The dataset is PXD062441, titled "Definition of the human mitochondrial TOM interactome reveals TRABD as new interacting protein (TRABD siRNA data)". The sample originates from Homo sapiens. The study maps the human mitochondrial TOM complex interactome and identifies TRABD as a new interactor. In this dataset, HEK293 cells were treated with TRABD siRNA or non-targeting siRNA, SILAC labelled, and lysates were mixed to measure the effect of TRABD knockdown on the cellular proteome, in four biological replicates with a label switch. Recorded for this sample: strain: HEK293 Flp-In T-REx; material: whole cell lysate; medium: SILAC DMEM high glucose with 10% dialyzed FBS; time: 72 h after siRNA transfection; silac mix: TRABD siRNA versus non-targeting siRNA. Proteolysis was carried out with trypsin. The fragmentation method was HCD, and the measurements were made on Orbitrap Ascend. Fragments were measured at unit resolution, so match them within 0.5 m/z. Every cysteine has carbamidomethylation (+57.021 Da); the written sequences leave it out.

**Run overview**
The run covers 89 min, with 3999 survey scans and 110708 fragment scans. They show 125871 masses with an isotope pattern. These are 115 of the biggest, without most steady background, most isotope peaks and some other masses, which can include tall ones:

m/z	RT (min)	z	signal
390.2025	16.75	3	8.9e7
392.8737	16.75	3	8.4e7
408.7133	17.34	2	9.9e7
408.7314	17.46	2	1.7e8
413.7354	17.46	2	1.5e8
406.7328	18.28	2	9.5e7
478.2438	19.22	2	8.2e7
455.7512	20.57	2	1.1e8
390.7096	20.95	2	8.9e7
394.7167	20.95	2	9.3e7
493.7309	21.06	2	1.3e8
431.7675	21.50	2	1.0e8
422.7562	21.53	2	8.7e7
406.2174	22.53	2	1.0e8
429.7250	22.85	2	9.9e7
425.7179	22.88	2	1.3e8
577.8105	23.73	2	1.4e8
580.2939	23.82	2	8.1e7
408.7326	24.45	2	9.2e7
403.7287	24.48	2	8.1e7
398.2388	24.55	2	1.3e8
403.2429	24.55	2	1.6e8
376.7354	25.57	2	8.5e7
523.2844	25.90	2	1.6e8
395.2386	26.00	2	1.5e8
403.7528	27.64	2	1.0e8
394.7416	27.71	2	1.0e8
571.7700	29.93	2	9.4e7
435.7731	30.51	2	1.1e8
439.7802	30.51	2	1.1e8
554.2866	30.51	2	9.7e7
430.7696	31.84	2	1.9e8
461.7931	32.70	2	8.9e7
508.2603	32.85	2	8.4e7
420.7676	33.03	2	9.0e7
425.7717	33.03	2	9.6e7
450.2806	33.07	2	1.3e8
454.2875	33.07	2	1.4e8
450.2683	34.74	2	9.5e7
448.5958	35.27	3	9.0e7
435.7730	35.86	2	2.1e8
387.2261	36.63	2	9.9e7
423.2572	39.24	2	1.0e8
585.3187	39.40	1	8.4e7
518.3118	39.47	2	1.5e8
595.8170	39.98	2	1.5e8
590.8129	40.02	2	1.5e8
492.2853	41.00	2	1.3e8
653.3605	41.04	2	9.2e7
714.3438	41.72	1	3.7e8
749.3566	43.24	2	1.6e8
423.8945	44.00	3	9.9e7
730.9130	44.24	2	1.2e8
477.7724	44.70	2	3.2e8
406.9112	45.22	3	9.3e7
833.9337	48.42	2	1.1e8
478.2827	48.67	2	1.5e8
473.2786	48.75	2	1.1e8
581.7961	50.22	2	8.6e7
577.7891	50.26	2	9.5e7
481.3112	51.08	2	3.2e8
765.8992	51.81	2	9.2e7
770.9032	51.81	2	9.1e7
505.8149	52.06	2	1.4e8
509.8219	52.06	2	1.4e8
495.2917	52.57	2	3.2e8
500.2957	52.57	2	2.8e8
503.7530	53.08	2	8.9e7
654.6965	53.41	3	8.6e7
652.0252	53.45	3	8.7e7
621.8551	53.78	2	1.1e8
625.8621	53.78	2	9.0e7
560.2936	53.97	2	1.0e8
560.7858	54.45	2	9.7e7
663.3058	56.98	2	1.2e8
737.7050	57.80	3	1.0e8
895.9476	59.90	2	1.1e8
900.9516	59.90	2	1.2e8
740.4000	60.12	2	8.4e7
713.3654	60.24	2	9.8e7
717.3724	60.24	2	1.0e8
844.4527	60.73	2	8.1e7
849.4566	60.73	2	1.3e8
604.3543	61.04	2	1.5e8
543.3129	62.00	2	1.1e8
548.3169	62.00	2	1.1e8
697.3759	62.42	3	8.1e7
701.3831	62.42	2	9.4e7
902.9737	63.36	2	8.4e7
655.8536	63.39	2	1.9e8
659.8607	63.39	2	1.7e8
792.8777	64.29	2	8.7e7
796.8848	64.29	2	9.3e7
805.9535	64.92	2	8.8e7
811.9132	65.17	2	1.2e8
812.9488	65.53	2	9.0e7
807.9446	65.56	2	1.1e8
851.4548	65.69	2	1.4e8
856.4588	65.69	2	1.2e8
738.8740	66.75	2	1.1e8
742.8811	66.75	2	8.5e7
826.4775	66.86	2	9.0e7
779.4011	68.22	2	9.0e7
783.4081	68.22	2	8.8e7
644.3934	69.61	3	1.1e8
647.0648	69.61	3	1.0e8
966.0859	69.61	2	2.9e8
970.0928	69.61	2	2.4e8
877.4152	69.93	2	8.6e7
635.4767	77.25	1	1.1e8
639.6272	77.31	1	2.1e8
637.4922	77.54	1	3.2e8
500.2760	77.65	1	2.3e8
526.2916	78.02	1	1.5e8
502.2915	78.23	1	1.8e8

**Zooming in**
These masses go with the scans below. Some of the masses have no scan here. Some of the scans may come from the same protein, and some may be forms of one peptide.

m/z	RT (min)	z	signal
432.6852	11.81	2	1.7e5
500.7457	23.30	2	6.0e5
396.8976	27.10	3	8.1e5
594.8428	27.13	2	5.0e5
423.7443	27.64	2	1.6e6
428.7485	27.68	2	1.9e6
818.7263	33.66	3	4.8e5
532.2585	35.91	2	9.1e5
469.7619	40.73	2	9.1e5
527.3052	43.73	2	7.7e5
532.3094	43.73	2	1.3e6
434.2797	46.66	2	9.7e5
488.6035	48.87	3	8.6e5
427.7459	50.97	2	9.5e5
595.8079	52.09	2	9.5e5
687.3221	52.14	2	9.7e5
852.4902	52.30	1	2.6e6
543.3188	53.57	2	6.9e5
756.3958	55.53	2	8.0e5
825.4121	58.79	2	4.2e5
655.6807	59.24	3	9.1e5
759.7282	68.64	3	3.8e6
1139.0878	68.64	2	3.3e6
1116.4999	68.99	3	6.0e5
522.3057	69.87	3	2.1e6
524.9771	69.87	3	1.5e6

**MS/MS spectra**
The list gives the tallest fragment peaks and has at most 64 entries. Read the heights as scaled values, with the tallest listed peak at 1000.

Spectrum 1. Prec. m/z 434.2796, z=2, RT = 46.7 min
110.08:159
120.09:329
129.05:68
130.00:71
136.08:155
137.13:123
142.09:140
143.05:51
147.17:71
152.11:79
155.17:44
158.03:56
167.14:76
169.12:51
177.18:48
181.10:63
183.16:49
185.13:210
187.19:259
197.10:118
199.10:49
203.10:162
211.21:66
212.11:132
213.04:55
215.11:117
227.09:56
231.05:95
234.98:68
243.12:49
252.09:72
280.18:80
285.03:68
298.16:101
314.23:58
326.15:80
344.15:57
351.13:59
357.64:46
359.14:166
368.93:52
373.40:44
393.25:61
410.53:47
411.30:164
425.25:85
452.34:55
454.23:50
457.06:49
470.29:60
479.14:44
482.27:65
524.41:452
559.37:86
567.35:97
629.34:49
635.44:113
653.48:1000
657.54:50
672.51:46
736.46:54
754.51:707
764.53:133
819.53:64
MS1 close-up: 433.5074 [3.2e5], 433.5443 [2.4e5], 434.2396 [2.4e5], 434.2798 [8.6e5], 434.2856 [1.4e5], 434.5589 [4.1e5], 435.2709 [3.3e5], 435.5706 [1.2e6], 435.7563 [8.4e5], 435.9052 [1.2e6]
Assignments: {"185.13": "y1 +R(+10)", "298.16": "y2 +L", "411.30": "y3 +L", "524.41": "y4 +L", "653.48": "y5 +E", "754.51": "y6 +T", "215.11": "b2 +LT", "344.15": "b3 +E", "167.14": "y1-H2O", "280.18": "y2-H2O", "393.25": "y3-H2O", "635.44": "y5-H2O", "736.46": "y6-H2O", "197.10": "b2-H2O", "326.15": "b3-H2O", "187.19": "a2", "425.25": "parent-H2O(2+)"}
Peptide: LTELLLR(+10) (prob. 99%)
Protein: NADPH:adrenodoxin oxidoreductase, mitochondrial (FDXR, P22570) (or a close relative)

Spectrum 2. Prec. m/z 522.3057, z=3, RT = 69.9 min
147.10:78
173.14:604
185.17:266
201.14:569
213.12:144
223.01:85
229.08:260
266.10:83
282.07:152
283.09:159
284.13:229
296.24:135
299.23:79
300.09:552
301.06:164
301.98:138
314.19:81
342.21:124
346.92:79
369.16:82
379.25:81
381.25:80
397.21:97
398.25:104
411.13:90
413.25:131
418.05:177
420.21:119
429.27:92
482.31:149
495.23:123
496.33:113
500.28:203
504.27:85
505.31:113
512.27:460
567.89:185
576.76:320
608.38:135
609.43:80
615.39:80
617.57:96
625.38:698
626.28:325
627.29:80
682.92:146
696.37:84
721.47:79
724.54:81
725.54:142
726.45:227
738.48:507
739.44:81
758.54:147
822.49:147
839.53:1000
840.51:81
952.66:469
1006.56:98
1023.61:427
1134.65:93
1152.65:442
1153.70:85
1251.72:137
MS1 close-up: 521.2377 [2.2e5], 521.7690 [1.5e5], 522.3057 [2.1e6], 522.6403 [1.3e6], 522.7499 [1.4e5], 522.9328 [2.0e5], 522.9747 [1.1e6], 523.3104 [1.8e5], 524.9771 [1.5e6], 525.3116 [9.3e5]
Assignments: {"147.10": "y1 +K", "284.13": "y2 +H", "398.25": "y3 +N", "512.27": "y4 +N", "625.38": "y5 +L", "738.48": "y6 +L", "839.53": "y7 +T", "420.21": "y7(2+)", "952.66": "y8 +L", "1023.61": "y9 +A", "342.21": "y9(3+)", "1152.65": "y10 +E", "576.76": "y10(2+)", "1251.72": "y11 +V", "418.05": "y11(3+)", "682.92": "y12(2+) +I", "201.14": "b2 +IS", "314.19": "b3 +I", "413.25": "b4 +V", "266.10": "y2-H2O", "381.25": "y3-NH3", "495.23": "y4-NH3", "721.47": "y6-NH3", "822.49": "y7-NH3", "1006.56": "y9-NH3", "1134.65": "y10-H2O", "567.89": "y10-H2O(2+)", "296.24": "b3-H2O", "173.14": "a2", "726.45": "b7 or y13(2+)", "626.28": "y5 isotope", "739.44": "y6 isotope", "840.51": "y7 isotope", "1153.70": "y10 isotope"}
Peptide: ISIVEALTLLNNHK (prob. 99%)
Protein: NADH dehydrogenase [ubiquinone] 1 alpha subcomplex assembly factor 4 (NDUFAF4, Q9P032)

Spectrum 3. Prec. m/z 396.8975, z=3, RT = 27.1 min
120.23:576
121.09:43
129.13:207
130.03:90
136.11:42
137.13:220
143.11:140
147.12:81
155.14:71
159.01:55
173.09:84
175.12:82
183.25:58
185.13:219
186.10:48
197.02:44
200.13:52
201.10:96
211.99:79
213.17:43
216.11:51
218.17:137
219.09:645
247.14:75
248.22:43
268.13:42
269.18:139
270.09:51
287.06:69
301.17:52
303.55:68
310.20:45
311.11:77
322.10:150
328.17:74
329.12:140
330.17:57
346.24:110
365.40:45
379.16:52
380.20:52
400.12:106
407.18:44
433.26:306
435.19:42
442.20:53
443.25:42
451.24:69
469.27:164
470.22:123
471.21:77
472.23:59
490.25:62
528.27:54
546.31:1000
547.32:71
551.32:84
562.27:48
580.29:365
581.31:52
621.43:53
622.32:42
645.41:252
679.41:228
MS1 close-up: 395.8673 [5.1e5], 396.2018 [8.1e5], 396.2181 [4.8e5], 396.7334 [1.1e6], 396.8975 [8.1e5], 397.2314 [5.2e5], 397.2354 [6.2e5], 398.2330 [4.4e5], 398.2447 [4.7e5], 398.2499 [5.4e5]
Assignments: {"155.14": "y1 +K(+8)", "269.18": "y3 +GG", "469.27": "y5 +AE", "379.16": "b3 +LK(+8)E", "621.43": "b5 +LE", "137.13": "y1-H2O", "380.20": "y4-H2O", "551.32": "y6-NH3"}
Peptide: LK(+8)ELEVAEGGK(+8) (prob. 85%); another sequence or form (prob. 15%)
Protein: Hsp90 co-chaperone Cdc37 (CDC37, Q16543)

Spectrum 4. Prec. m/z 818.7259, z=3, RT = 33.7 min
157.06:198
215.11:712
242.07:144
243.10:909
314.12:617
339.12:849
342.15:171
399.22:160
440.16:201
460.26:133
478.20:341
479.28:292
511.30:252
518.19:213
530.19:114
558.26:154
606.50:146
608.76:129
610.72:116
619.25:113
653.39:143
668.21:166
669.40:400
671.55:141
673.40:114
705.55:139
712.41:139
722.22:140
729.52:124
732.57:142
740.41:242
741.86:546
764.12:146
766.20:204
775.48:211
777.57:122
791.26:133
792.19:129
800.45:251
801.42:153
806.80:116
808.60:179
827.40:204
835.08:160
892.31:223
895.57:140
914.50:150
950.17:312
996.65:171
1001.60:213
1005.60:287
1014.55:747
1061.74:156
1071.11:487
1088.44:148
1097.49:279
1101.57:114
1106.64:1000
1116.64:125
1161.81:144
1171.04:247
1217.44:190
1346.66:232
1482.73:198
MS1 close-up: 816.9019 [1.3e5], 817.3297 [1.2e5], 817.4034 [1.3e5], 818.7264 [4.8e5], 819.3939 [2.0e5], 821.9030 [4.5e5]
Assignments: {"242.07": "y2 +SK(+8)", "339.12": "y3 +P", "440.16": "y4 +T", "511.30": "y5 +A", "669.40": "y7 +SA", "740.41": "y8 +A", "827.40": "y9 +S", "914.50": "y10 +S", "1001.60": "y11 +S", "1116.64": "y12 +D", "1217.44": "y13 +T", "1346.66": "y14 +E", "1482.73": "y15 +K(+8)", "741.86": "y15(2+)", "791.26": "y16(2+) +V", "835.08": "y17(2+) +S", "892.31": "y18(2+) +D", "950.17": "y19(2+) +D", "1014.55": "y20(2+) +E", "1071.11": "y21(2+) +I", "1106.64": "y22(2+) +A", "1171.04": "y23(2+) +E", "243.10": "b2 +LE", "314.12": "b3 +A", "619.25": "b11(2+)", "1005.60": "y20-H2O(2+)", "653.39": "b6-H2O", "215.11": "a2", "399.22": "a4"}
Peptide: LEAIEDDSVK(+8)ETDSSSASAATPSK(+8) (prob. 99%)
Protein: Ubiquitin carboxyl-terminal hydrolase 14 (USP14, P54578)

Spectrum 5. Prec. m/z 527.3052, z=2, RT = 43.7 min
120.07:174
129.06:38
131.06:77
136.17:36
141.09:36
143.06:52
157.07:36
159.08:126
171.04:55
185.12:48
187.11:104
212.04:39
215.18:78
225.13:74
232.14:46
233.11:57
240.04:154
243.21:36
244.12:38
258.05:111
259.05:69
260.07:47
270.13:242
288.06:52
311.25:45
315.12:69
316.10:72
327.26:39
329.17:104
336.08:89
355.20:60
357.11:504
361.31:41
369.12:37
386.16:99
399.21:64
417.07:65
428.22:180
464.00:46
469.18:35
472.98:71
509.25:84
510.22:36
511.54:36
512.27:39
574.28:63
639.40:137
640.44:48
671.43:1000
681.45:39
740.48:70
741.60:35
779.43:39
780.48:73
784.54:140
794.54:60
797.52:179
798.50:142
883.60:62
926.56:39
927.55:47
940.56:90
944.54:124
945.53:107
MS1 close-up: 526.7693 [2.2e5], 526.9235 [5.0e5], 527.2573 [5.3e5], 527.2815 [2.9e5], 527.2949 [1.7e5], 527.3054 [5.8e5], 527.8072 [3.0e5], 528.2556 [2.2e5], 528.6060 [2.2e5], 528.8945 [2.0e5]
Assignments: {"232.14": "y2 +GR", "361.31": "y3 +E", "574.28": "y5 +NV", "671.43": "y6 +P", "336.08": "y6(2+)", "784.54": "y7 +I", "883.60": "y8 +V", "940.56": "y9 +G", "171.04": "b2 +LG", "270.13": "b3 +V", "157.07": "y1-H2O", "215.18": "y2-NH3", "143.06": "a2", "794.54": "a8"}
Peptide: LGVIPNVEGR (prob. 99%)
Protein: NADPH:adrenodoxin oxidoreductase, mitochondrial (FDXR, P22570)

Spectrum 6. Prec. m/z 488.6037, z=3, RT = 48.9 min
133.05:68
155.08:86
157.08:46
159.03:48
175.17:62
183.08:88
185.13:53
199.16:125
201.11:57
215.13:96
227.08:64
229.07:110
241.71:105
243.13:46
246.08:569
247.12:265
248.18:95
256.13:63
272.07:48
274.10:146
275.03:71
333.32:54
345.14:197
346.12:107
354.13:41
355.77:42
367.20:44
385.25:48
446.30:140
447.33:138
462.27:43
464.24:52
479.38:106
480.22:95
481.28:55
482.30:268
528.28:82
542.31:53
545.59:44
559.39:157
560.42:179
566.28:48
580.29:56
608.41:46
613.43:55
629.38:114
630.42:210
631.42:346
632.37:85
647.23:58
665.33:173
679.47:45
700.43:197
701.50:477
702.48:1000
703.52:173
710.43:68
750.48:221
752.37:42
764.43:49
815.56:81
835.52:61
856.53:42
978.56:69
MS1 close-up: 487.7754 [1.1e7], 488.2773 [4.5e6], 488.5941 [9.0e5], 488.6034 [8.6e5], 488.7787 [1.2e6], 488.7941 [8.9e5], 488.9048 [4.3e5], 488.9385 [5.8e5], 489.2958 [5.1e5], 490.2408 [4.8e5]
Assignments: {"185.13": "y1 +R(+10)", "272.07": "y2 +S", "385.25": "y3 +I", "482.30": "y4 +P", "241.71": "y4(2+)", "629.38": "y5 +F", "700.43": "y6 +A", "856.53": "y8 +GV", "608.41": "b5", "665.33": "b6 +G", "333.32": "b6(2+)", "764.43": "b7 +V", "835.52": "b8 +A", "464.24": "y4-H2O", "462.27": "b4-H2O", "631.42": "b12-H2O(2+)", "580.29": "a5"}
Peptide: HQTLQGVAFPISR(+10) (prob. 99%)
Protein: Twinfilin-1 (TWF1, Q12792)

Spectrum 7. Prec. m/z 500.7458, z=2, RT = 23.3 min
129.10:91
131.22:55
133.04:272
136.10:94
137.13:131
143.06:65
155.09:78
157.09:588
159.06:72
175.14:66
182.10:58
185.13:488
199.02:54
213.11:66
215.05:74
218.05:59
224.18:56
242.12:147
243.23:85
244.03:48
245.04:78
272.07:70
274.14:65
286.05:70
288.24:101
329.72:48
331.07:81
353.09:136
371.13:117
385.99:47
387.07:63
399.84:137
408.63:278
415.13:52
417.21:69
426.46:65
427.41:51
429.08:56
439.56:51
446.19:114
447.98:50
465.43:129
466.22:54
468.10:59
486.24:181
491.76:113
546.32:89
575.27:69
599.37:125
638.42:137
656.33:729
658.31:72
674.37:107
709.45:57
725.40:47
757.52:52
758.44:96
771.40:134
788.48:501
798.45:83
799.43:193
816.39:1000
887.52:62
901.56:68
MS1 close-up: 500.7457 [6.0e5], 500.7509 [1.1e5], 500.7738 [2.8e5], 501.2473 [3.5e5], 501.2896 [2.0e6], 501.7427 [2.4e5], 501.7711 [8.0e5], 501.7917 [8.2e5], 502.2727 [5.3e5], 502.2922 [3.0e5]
Assignments: {"155.09": "y1 +K(+8)", "242.12": "y2 +S", "371.13": "y3 +E", "486.24": "y4 +D", "599.37": "y5 +L", "656.33": "y6 +G", "816.39": "y7 +C", "408.63": "y7(2+)", "465.43": "y8(2+) +L", "185.13": "b2 +AL", "137.13": "y1-H2O", "224.18": "y2-H2O", "638.42": "y6-H2O", "798.45": "y7-H2O", "799.43": "y7-NH3", "399.84": "y7-H2O(2+)", "157.09": "a2", "491.76": "parent-H2O(2+)"}
Peptide: ALCGLDESK(+8) (prob. 99%)
Protein: Lon protease homolog, mitochondrial (LONP1, P36776)

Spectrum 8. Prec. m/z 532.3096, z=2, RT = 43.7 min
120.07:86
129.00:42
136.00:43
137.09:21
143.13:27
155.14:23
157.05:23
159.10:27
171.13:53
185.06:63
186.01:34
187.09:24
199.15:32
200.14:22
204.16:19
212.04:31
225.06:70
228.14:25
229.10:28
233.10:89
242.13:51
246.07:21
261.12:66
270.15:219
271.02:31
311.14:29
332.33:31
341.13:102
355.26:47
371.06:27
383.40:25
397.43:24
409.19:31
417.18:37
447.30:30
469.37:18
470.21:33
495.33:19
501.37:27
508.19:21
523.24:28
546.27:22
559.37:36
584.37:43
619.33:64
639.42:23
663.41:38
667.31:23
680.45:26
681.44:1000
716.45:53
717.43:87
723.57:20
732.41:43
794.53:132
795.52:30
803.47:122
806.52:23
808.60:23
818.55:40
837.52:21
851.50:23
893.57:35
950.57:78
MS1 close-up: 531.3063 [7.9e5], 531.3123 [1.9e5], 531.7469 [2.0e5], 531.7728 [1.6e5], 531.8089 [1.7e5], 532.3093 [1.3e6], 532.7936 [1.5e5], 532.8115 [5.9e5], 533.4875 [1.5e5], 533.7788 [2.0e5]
Relative to scan 5, this peptide measures about 10.01 Da heavier. Shared peaks include scan 5's b2 and b3. Shifted by that mass, divided by the ion's charge: scan 5's y5 to 584.37, y6 to 681.44, y6(2+) to 341.13, y7 to 794.53, y8 to 893.57.
Assignments: {"185.06": "y1 +R(+10)", "470.21": "y4 +VEG", "584.37": "y5 +N", "681.44": "y6 +P", "341.13": "y6(2+)", "794.53": "y7 +I", "893.57": "y8 +V", "950.57": "y9 +G", "171.13": "b2 +LG", "270.15": "b3 +V", "383.40": "b4 +I", "663.41": "y6-H2O", "143.13": "a2", "355.26": "a4", "795.52": "y7 isotope"}
Peptide: LGVIPNVEGR(+10) (prob. 99%)
Protein: NADPH:adrenodoxin oxidoreductase, mitochondrial (FDXR, P22570)

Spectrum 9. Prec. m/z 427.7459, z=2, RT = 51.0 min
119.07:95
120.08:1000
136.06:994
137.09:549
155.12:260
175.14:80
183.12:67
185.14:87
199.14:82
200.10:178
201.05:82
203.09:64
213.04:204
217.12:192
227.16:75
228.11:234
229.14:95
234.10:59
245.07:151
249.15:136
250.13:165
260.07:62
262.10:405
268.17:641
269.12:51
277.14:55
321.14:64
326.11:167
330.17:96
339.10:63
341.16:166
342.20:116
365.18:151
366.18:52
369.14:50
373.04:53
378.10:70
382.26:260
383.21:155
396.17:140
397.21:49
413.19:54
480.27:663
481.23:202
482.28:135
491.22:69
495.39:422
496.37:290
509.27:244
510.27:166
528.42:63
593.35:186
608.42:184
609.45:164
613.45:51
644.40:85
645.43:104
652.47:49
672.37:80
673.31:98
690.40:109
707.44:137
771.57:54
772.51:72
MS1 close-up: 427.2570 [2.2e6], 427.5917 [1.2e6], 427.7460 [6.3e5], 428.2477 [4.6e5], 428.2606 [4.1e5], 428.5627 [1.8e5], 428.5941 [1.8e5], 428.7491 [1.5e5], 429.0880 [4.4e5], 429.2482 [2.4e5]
Assignments: {"155.12": "y1 +K(+8)", "268.17": "y2 +L", "383.21": "y3 +D", "480.27": "y4 +P", "593.35": "y5 +I", "707.44": "y6 +N", "262.10": "b2 +FN", "250.13": "y2-H2O", "365.18": "y3-H2O", "690.40": "y6-NH3", "245.07": "b2-NH3", "234.10": "a2", "672.37": "a6", "481.23": "y4 isotope"}
Peptide: FNIPDLK(+8) (prob. 99%)
Protein: V-type proton ATPase subunit C 1 (ATP6V1C1, P21283)

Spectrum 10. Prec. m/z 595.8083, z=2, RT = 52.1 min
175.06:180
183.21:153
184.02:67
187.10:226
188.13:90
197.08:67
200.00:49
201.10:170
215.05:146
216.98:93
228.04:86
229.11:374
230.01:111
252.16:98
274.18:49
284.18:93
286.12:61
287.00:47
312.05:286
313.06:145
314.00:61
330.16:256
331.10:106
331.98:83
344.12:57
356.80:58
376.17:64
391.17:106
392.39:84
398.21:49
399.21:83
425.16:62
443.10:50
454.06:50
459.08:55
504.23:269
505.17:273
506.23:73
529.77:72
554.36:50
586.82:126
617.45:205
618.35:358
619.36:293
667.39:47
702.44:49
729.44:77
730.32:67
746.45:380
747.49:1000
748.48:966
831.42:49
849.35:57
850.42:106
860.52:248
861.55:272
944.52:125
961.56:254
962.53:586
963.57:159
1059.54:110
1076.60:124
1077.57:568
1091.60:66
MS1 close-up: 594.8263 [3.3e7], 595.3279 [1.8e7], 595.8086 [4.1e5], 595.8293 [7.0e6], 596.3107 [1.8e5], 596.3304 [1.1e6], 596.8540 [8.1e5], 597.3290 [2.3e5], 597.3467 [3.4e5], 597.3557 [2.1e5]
Assignments: {"702.44": "y5", "962.53": "y7 +FI", "1091.60": "y8 +E", "229.11": "b2 +VE", "376.17": "b3 +F", "443.10": "y3-NH3", "944.52": "y7-H2O", "201.10": "a2", "831.42": "a7", "586.82": "parent-H2O(2+)", "963.57": "y7 isotope"}
Peptide: VEFILEQM(ox)R(+10) (prob. 40%); VTEELLTDNR selected as M+1 (prob. 20%); another sequence or form (prob. 40%)
Protein: 26S proteasome non-ATPase regulatory subunit 12 (PSMD12, O00232), if the peptide is right

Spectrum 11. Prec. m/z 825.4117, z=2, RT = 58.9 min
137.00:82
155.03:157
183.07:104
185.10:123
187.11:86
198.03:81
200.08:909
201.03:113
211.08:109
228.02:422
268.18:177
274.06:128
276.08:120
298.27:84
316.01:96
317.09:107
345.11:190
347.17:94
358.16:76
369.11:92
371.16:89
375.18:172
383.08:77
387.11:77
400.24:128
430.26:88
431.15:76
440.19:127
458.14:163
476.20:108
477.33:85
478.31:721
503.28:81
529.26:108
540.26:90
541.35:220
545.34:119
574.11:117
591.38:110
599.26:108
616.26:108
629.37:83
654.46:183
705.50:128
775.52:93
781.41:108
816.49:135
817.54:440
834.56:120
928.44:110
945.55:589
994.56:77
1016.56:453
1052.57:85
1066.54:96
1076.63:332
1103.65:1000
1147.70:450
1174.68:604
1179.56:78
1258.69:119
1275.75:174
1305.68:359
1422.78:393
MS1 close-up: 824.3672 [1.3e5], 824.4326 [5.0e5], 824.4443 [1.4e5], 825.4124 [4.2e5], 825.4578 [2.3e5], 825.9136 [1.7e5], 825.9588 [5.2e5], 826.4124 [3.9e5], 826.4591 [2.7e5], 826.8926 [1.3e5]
Assignments: {"185.10": "y1 +R(+10)", "298.27": "y2 +L", "369.11": "y3 +A", "440.19": "y4 +A", "541.35": "y5 +T", "654.46": "y6 +I", "817.54": "y7 +Y", "945.55": "y8 +Q", "1016.56": "y9 +A", "1103.65": "y10 +S", "1174.68": "y11 +A", "1305.68": "y12 +M", "345.11": "b4", "476.20": "b5 +M", "198.03": "b3-H2O", "458.14": "b5-H2O", "529.26": "b6-H2O", "616.26": "b7-H2O", "317.09": "a4", "816.49": "parent-H2O(2+)"}
Peptide: ASGEMASAQYITAALR(+10) (prob. 99%)
Protein: Ubiquitin carboxyl-terminal hydrolase 14 (USP14, P54578)

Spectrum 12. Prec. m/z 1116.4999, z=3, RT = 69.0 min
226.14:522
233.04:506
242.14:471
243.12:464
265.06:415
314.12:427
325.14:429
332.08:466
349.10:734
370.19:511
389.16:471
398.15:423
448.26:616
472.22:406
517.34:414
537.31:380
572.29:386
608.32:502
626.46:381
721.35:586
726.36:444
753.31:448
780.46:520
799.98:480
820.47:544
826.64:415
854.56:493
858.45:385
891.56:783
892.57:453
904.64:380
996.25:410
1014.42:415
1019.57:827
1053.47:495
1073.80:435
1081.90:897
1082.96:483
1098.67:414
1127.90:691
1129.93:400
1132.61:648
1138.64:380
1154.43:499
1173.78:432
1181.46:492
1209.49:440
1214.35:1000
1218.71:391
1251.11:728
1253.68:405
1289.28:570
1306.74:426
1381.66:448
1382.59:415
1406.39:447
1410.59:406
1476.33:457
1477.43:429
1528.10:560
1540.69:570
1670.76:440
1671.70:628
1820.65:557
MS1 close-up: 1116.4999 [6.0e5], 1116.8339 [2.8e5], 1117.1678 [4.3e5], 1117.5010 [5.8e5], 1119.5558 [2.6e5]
Assignments: {"242.14": "y2 +GR(+10)", "370.19": "y3 +Q", "608.32": "y5 +TH", "721.35": "y6 +L", "820.47": "y7 +V", "891.56": "y8 +A", "1019.57": "y9 +Q", "1132.61": "y10 +L", "1410.59": "y12 +YD", "1053.47": "y18(2+)", "1081.90": "y19(2+) +G", "1138.64": "y20(2+) +I", "1253.68": "y22(2+) +DD", "1289.28": "y23(2+) +A", "1406.39": "y25(2+) +SF", "1528.10": "y27(2+) +PF", "537.31": "b4", "753.31": "b6-H2O", "265.06": "a2", "892.57": "y8 isotope"}
Peptide: YEPFSFADDIGSNNCGYYDLQAVLTHQGR(+10) (prob. 99%)
Protein: Ubiquitin carboxyl-terminal hydrolase 14 (USP14, P54578)

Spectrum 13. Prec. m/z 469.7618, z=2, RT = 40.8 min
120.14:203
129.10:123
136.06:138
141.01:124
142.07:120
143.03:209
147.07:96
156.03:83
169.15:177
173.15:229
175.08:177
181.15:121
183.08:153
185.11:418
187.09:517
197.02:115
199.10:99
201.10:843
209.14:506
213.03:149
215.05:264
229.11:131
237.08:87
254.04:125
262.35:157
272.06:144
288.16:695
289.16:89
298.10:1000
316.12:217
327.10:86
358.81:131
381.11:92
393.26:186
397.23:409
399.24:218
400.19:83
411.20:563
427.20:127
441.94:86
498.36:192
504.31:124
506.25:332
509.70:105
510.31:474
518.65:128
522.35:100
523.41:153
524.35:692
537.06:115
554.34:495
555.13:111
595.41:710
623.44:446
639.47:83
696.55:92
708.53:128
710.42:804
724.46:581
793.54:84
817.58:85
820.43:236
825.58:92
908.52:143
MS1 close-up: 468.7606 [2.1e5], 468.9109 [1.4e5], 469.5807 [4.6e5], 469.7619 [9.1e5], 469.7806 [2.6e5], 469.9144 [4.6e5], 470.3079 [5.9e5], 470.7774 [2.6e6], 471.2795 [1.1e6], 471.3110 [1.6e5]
Assignments: {"185.11": "y1 +R(+10)", "427.20": "y3 +EL", "524.35": "y4 +P", "623.44": "y5 +V", "724.46": "y6 +T", "215.05": "b2 +DV", "316.12": "b3 +T", "197.02": "b2-H2O", "397.23": "b4-H2O", "187.09": "a2", "288.16": "a3", "298.10": "y2 or b3-H2O"}
Peptide: DVTVPELR(+10) (prob. 99%)
Protein: NADPH:adrenodoxin oxidoreductase, mitochondrial (FDXR, P22570)

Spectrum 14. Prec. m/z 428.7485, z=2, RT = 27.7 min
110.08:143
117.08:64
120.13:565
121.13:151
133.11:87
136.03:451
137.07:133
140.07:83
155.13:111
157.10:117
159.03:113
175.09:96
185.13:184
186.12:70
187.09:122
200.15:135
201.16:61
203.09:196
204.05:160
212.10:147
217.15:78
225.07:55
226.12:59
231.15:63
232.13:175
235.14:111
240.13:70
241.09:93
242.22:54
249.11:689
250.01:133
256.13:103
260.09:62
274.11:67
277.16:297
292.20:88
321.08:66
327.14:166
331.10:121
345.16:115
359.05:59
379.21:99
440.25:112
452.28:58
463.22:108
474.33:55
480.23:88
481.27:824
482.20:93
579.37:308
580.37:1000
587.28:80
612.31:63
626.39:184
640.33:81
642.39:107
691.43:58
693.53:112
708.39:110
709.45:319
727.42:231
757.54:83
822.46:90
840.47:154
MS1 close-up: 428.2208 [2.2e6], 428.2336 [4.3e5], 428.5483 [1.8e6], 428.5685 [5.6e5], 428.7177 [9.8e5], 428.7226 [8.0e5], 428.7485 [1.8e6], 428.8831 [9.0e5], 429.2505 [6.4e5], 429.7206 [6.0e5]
Assignments: {"185.13": "y1 +R(+10)", "256.13": "y2 +A", "481.27": "y4 +PQ", "580.37": "y5 +V", "693.53": "y6 +L", "277.16": "b2 +YL", "260.09": "b2-NH3", "249.11": "a2", "482.20": "y4 isotope"}
Peptide: YLVPQAR(+10) (prob. 99%)
Protein: Lon protease homolog, mitochondrial (LONP1, P36776)

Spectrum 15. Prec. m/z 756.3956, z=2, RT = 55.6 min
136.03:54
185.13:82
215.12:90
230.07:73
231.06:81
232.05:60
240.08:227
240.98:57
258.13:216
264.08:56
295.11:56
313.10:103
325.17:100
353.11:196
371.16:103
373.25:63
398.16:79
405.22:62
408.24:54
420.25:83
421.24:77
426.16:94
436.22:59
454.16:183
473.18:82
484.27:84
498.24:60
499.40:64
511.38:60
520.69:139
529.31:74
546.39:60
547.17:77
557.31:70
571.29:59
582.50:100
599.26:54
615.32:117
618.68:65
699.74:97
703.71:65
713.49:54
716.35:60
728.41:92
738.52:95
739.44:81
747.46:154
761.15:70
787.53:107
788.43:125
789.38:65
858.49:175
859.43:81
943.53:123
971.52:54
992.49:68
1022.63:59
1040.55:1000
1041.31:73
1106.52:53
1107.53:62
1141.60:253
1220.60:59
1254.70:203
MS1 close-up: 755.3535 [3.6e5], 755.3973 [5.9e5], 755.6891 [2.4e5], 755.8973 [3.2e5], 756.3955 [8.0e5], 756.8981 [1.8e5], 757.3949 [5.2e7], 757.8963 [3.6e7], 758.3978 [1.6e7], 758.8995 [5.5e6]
Assignments: {"484.27": "y4", "615.32": "y5 +M", "728.41": "y6 +I", "943.53": "y8 +SQ", "1040.55": "y9 +P", "520.69": "y9(2+)", "1141.60": "y10 +T", "571.29": "y10(2+)", "1254.70": "y11 +L", "258.13": "b2 +EQ", "371.16": "b3 +L", "1022.63": "y9-H2O", "240.08": "b2-H2O", "353.11": "b3-H2O", "454.16": "b4-H2O", "230.07": "a2", "747.46": "parent-H2O(2+)"}
Peptide: EQLTPSQIMSLEK(+8) (prob. 99%)
Protein: Transcription factor A, mitochondrial (TFAM, Q00059)

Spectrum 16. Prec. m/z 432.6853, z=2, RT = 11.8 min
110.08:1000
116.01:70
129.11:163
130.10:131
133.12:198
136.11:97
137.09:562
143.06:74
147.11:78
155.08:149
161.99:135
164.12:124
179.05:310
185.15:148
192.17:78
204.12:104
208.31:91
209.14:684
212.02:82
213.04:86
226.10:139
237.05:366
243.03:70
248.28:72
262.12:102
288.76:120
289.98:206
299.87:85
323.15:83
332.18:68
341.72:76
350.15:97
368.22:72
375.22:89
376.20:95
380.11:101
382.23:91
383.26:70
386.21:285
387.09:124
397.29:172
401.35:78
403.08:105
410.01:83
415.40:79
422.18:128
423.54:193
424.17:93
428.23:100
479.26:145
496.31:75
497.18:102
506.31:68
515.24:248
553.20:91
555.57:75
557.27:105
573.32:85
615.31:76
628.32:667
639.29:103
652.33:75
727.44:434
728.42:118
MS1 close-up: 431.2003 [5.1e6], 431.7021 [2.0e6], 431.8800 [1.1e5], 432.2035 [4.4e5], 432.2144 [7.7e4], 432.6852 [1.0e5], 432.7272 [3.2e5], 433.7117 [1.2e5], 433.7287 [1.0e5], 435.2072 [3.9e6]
Assignments: {"179.05": "y1 +C", "428.23": "b4", "557.27": "b5 +E", "423.54": "parent-H2O(2+)", "136.11": "imm Y"}
Peptide: K(+8)YGAEEC (prob. 80%); another sequence or form (prob. 20%)
Protein: Transcription factor A, mitochondrial (TFAM, Q00059), if the peptide is right

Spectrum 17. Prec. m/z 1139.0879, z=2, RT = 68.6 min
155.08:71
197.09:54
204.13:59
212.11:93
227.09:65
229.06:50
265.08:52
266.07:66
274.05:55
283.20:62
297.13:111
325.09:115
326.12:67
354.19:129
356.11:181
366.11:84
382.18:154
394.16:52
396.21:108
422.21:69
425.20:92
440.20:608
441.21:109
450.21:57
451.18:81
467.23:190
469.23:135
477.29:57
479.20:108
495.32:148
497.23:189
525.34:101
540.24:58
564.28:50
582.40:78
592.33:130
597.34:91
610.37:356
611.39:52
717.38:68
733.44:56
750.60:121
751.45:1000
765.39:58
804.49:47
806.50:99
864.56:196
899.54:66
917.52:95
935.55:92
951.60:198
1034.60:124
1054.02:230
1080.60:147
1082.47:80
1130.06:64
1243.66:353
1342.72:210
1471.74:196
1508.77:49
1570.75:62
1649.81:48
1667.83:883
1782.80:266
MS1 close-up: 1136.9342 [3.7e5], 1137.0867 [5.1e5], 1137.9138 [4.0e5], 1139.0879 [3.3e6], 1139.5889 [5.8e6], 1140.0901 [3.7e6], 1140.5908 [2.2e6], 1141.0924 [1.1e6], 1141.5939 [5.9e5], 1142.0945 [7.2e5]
Assignments: {"155.08": "y1 +K(+8)", "283.20": "y2 +Q", "396.21": "y3 +L", "525.34": "y4 +E", "751.45": "y6 +PE", "864.56": "y7 +L", "951.60": "y8 +S", "1080.60": "y9 +E", "1243.66": "y10 +Y", "1342.72": "y11 +V", "1471.74": "y12 +E", "1570.75": "y13 +V", "1667.83": "y14 +P", "1782.80": "y15 +D", "1054.02": "y19(2+)", "1082.47": "y20(2+) +G", "325.09": "b4", "382.18": "b5 +G", "495.32": "b6 +L", "610.37": "b7 +D", "806.50": "b9 +PV", "935.55": "b10 +E", "1034.60": "b11 +V", "265.08": "y2-H2O", "266.07": "y2-NH3", "733.44": "y6-H2O", "1649.81": "y14-H2O", "477.29": "b6-H2O", "592.33": "b7-H2O", "917.52": "b10-H2O", "1508.77": "b15-H2O", "297.13": "a4", "354.19": "a5", "467.23": "a6", "582.40": "a7", "1130.06": "parent-H2O(2+)", "611.39": "b7 isotope"}
Peptide: LGPGGLDPVEVYESLPEELQK(+8) (prob. 99%)
Protein: Hsp90 co-chaperone Cdc37 (CDC37, Q16543)

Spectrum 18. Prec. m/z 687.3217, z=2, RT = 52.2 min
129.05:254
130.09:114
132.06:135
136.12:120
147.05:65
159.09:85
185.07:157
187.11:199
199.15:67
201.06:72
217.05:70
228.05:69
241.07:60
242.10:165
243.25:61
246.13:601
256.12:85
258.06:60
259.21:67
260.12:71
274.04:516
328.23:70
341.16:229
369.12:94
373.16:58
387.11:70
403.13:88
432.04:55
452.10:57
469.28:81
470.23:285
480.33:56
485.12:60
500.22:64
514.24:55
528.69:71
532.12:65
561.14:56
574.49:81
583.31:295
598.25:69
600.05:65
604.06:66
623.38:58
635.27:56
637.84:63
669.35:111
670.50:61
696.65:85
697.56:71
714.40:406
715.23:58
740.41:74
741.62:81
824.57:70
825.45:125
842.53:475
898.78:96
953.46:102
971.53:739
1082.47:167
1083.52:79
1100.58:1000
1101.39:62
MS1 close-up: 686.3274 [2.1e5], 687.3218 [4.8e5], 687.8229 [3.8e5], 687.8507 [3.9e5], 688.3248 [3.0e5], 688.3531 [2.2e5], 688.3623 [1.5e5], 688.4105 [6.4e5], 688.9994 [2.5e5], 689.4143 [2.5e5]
Assignments: {"185.07": "y1 +R(+10)", "242.10": "y2 +G", "341.16": "y3 +V", "470.23": "y4 +E", "583.31": "y5 +I", "714.40": "y6 +M", "842.53": "y7 +Q", "971.53": "y8 +E", "1100.58": "y9 +E", "274.04": "b2 +SW", "403.13": "b3 +E", "532.12": "b4 +E", "825.45": "y7-NH3", "953.46": "y8-H2O", "1082.47": "y9-H2O", "256.12": "b2-H2O", "514.24": "b4-H2O", "246.13": "a2", "159.09": "imm W", "715.23": "y6 isotope", "1101.39": "y9 isotope"}
Peptide: SWEEQMIEVGR(+10) (prob. 99%)
Protein: Transcription factor A, mitochondrial (TFAM, Q00059)

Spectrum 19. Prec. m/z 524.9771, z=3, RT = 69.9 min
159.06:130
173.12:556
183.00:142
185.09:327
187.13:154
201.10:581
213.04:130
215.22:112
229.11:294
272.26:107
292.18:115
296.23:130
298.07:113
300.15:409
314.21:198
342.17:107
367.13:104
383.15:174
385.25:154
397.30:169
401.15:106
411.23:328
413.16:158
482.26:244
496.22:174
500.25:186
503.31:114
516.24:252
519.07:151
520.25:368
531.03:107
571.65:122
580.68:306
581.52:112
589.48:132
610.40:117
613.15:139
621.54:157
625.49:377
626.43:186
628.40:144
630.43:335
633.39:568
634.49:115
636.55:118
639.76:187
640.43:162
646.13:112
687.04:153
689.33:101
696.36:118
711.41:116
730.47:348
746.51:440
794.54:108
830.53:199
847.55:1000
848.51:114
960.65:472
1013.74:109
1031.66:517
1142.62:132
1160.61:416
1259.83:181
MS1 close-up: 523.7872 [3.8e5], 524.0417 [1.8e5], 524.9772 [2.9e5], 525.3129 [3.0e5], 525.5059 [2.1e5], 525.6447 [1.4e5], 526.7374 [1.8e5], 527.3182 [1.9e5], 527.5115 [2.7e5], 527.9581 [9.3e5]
Compared with scan 2, the neutral mass is about 8.01 Da heavier. Shared peaks include that scan's b2 and b3. Shifted by that mass: scan 2's y2 to 292.18, y4 to 520.25, y5 to 633.39, y6 to 746.51, y7 to 847.55.
Assignments: {"292.18": "y2 +HK(+8)", "520.25": "y4 +NN", "633.39": "y5 +L", "746.51": "y6 +L", "847.55": "y7 +T", "960.65": "y8 +L", "1031.66": "y9 +A", "516.24": "y9(2+)", "1160.61": "y10 +E", "580.68": "y10(2+)", "1259.83": "y11 +V", "630.43": "y11(2+)", "687.04": "y12(2+) +I", "730.47": "y13(2+) +S", "201.10": "b2 +IS", "314.21": "b3 +I", "503.31": "y4-NH3", "830.53": "y7-NH3", "621.54": "y11-H2O(2+)", "296.23": "b3-H2O", "173.12": "a2", "634.49": "y5 isotope", "848.51": "y7 isotope"}
Peptide: ISIVEALTLLNNHK(+8) (prob. 99%)
Protein: NADH dehydrogenase [ubiquinone] 1 alpha subcomplex assembly factor 4 (NDUFAF4, Q9P032)

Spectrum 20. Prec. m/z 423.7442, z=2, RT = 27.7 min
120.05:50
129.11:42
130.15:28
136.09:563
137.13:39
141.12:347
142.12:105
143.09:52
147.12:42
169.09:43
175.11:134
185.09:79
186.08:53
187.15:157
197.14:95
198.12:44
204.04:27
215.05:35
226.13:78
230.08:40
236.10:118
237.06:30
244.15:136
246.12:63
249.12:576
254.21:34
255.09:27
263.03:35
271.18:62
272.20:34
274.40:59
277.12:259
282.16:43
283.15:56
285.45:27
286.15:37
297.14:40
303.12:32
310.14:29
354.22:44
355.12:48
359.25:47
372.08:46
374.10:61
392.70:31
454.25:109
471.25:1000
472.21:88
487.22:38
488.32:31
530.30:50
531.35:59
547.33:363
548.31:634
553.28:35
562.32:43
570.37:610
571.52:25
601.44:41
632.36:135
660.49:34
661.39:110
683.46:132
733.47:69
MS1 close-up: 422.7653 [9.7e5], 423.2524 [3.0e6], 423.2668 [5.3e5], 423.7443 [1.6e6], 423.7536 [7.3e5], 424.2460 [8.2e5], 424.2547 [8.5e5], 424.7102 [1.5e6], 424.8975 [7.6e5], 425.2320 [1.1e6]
Against scan 14, the neutral mass is about 10.01 Da lighter. Recurring here: that scan's b2. Shifted by that mass: that scan's y1 to 175.11, y2 to 246.12, y4 to 471.25, y5 to 570.37, y6 to 683.46.
Assignments: {"175.11": "y1 +R", "246.12": "y2 +A", "374.10": "y3 +Q", "471.25": "y4 +P", "236.10": "y4(2+)", "570.37": "y5 +V", "683.46": "y6 +L", "277.12": "b2 +YL", "601.44": "b5 +VPQ", "454.25": "y4-NH3", "553.28": "y5-NH3", "249.12": "a2", "472.21": "y4 isotope", "571.52": "y5 isotope"}
Peptide: YLVPQAR (prob. 99%)
Protein: Lon protease homolog, mitochondrial (LONP1, P36776)

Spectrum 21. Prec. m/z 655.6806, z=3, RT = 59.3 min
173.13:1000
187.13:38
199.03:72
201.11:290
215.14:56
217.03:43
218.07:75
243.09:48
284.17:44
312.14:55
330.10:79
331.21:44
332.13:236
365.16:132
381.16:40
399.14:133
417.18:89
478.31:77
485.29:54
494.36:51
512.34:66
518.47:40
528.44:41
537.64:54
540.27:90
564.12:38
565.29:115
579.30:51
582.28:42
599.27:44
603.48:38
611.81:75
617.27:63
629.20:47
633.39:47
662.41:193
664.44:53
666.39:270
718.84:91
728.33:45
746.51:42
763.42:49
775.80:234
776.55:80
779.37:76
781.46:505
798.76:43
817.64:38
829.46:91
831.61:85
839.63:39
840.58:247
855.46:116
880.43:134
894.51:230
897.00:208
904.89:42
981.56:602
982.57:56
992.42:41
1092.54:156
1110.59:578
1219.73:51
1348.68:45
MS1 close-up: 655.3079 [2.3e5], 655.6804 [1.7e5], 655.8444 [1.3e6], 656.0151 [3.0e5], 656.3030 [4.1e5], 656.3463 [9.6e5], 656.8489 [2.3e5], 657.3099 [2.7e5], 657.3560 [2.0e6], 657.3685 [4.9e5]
Assignments: {"332.13": "y2 +FR(+10)", "633.39": "y5 +GED", "829.46": "y7 +PV", "611.81": "y10(2+) +NLR(+10)", "662.41": "y11(2+) +T", "718.84": "y12(2+) +I", "775.80": "y13(2+) +N", "840.58": "y14(2+) +E", "897.00": "y15(2+) +L", "173.13": "b2 +AT", "817.64": "b15(2+)", "831.61": "y14-H2O(2+)"}
Peptide: ATLENITNLR(+10)PVGEDFR(+10) (prob. 99%)
Protein: CXXC motif containing zinc binding protein (CZIB, Q9NWV4)

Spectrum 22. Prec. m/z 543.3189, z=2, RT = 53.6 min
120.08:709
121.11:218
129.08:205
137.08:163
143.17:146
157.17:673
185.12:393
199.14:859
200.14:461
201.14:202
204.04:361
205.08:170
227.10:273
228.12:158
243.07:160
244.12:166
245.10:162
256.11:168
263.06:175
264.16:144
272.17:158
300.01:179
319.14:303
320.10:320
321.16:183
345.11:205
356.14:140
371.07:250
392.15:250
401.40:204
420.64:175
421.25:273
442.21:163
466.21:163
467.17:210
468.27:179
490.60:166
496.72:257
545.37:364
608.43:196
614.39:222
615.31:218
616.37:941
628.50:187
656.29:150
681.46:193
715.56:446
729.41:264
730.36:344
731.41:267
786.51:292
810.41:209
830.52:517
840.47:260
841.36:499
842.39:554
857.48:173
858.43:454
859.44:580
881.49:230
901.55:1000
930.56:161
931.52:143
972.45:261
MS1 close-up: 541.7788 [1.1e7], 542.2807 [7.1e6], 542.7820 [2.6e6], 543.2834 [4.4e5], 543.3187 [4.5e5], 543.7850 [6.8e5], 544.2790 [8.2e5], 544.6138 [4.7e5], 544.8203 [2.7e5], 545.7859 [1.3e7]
Assignments: {"345.11": "y3 +LGR", "545.37": "y5 +TV", "616.37": "y6 +A", "715.56": "y7 +V", "830.52": "y8 +D", "901.55": "y9 +A", "185.12": "b2 +AL", "256.11": "b3 +A", "371.07": "b4 +D", "157.17": "a2", "614.39": "a7"}
Peptide: ALADVATVLGR (prob. 85%); another sequence or form (prob. 15%)

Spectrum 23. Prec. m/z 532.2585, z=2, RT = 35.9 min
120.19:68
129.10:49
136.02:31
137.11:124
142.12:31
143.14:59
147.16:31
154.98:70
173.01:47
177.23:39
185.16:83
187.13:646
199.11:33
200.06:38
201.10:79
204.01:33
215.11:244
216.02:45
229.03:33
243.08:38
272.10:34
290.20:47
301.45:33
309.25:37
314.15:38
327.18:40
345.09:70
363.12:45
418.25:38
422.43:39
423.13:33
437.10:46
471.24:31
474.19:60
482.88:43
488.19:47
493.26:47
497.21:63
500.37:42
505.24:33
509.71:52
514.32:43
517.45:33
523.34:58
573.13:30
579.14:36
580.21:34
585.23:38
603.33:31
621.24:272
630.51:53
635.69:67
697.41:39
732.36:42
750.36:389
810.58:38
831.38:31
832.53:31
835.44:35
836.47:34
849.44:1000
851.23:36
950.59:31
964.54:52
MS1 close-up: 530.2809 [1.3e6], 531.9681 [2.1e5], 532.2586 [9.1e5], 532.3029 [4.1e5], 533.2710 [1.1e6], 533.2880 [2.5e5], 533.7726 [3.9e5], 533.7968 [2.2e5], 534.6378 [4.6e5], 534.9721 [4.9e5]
Assignments: {"185.16": "y1 +R(+10)", "345.09": "y2 +C", "474.19": "y3 +E", "621.24": "y4 +F", "750.36": "y5 +E", "849.44": "y6 +V", "215.11": "b2 +TI", "314.15": "b3 +V", "327.18": "y2-H2O", "603.33": "y4-H2O", "732.36": "y5-H2O", "831.38": "y6-H2O", "187.13": "a2", "120.19": "imm F"}
Peptide: TIVEFECR(+10) (prob. 99%)
Protein: CXXC motif containing zinc binding protein (CZIB, Q9NWV4)

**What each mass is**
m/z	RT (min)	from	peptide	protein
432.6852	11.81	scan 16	K(+8)YGAEEC (uncertain)	TFAM, if the peptide is right
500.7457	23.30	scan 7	ALCGLDESK(+8)	LONP1
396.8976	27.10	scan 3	LK(+8)ELEVAEGGK(+8)	CDC37
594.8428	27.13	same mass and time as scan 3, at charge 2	LK(+8)ELEVAEGGK(+8)	CDC37
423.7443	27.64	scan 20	YLVPQAR	LONP1
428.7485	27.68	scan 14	YLVPQAR(+10)	LONP1
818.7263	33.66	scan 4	LEAIEDDSVK(+8)ETDSSSASAATPSK(+8)	USP14
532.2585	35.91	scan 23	TIVEFECR(+10)	CZIB
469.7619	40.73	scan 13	DVTVPELR(+10)	FDXR
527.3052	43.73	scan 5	LGVIPNVEGR	FDXR
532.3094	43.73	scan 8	LGVIPNVEGR(+10)	FDXR
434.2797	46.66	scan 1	LTELLLR(+10)	FDXR (or a close relative)
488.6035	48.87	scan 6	HQTLQGVAFPISR(+10)	TWF1
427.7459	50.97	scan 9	FNIPDLK(+8)	ATP6V1C1
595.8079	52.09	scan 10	VEFILEQM(ox)R(+10) (only a guess)	PSMD12, if the peptide is right
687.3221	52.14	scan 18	SWEEQMIEVGR(+10)	TFAM
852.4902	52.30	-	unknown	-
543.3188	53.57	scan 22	ALADVATVLGR	-
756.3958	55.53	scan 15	EQLTPSQIMSLEK(+8)	TFAM
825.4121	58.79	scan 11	ASGEMASAQYITAALR(+10)	USP14
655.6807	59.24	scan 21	ATLENITNLR(+10)PVGEDFR(+10)	CZIB
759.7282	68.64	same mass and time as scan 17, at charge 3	LGPGGLDPVEVYESLPEELQK(+8)	CDC37
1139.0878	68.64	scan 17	LGPGGLDPVEVYESLPEELQK(+8)	CDC37
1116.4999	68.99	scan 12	YEPFSFADDIGSNNCGYYDLQAVLTHQGR(+10)	USP14
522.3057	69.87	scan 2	ISIVEALTLLNNHK	NDUFAF4
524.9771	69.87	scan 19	ISIVEALTLLNNHK(+8)	NDUFAF4

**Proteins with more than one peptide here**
- Scans 1, 5, 8 and 13: 3 peptides of NADPH:adrenodoxin oxidoreductase, mitochondrial (FDXR, P22570). These scans cover residues 116-123, 276-282 and 377-386 of its 491 residues. 1 of the peptides could also come from a close relative.
- Scans 3 and 17: 2 peptides of Hsp90 co-chaperone Cdc37 (CDC37, Q16543). These scans cover residues 68-78 and 287-307 of its 378 residues.
- Scans 4, 11 and 12: 3 peptides of Ubiquitin carboxyl-terminal hydrolase 14 (USP14, P54578). These scans cover residues 142-157, 215-238 and 401-429 of its 494 residues.
- Scans 7, 14 and 20: 2 peptides of Lon protease homolog, mitochondrial (LONP1, P36776). These scans cover residues 673-688 of its 959 residues.
- Scans 15 and 18: 2 peptides of Transcription factor A, mitochondrial (TFAM, Q00059). These scans cover residues 119-131 and 217-227 of its 246 residues. Scan 16 may belong here too.
- Scans 21 and 23: 2 peptides of CXXC motif containing zinc binding protein (CZIB, Q9NWV4). These scans cover residues 10-26 and 96-103 of its 160 residues.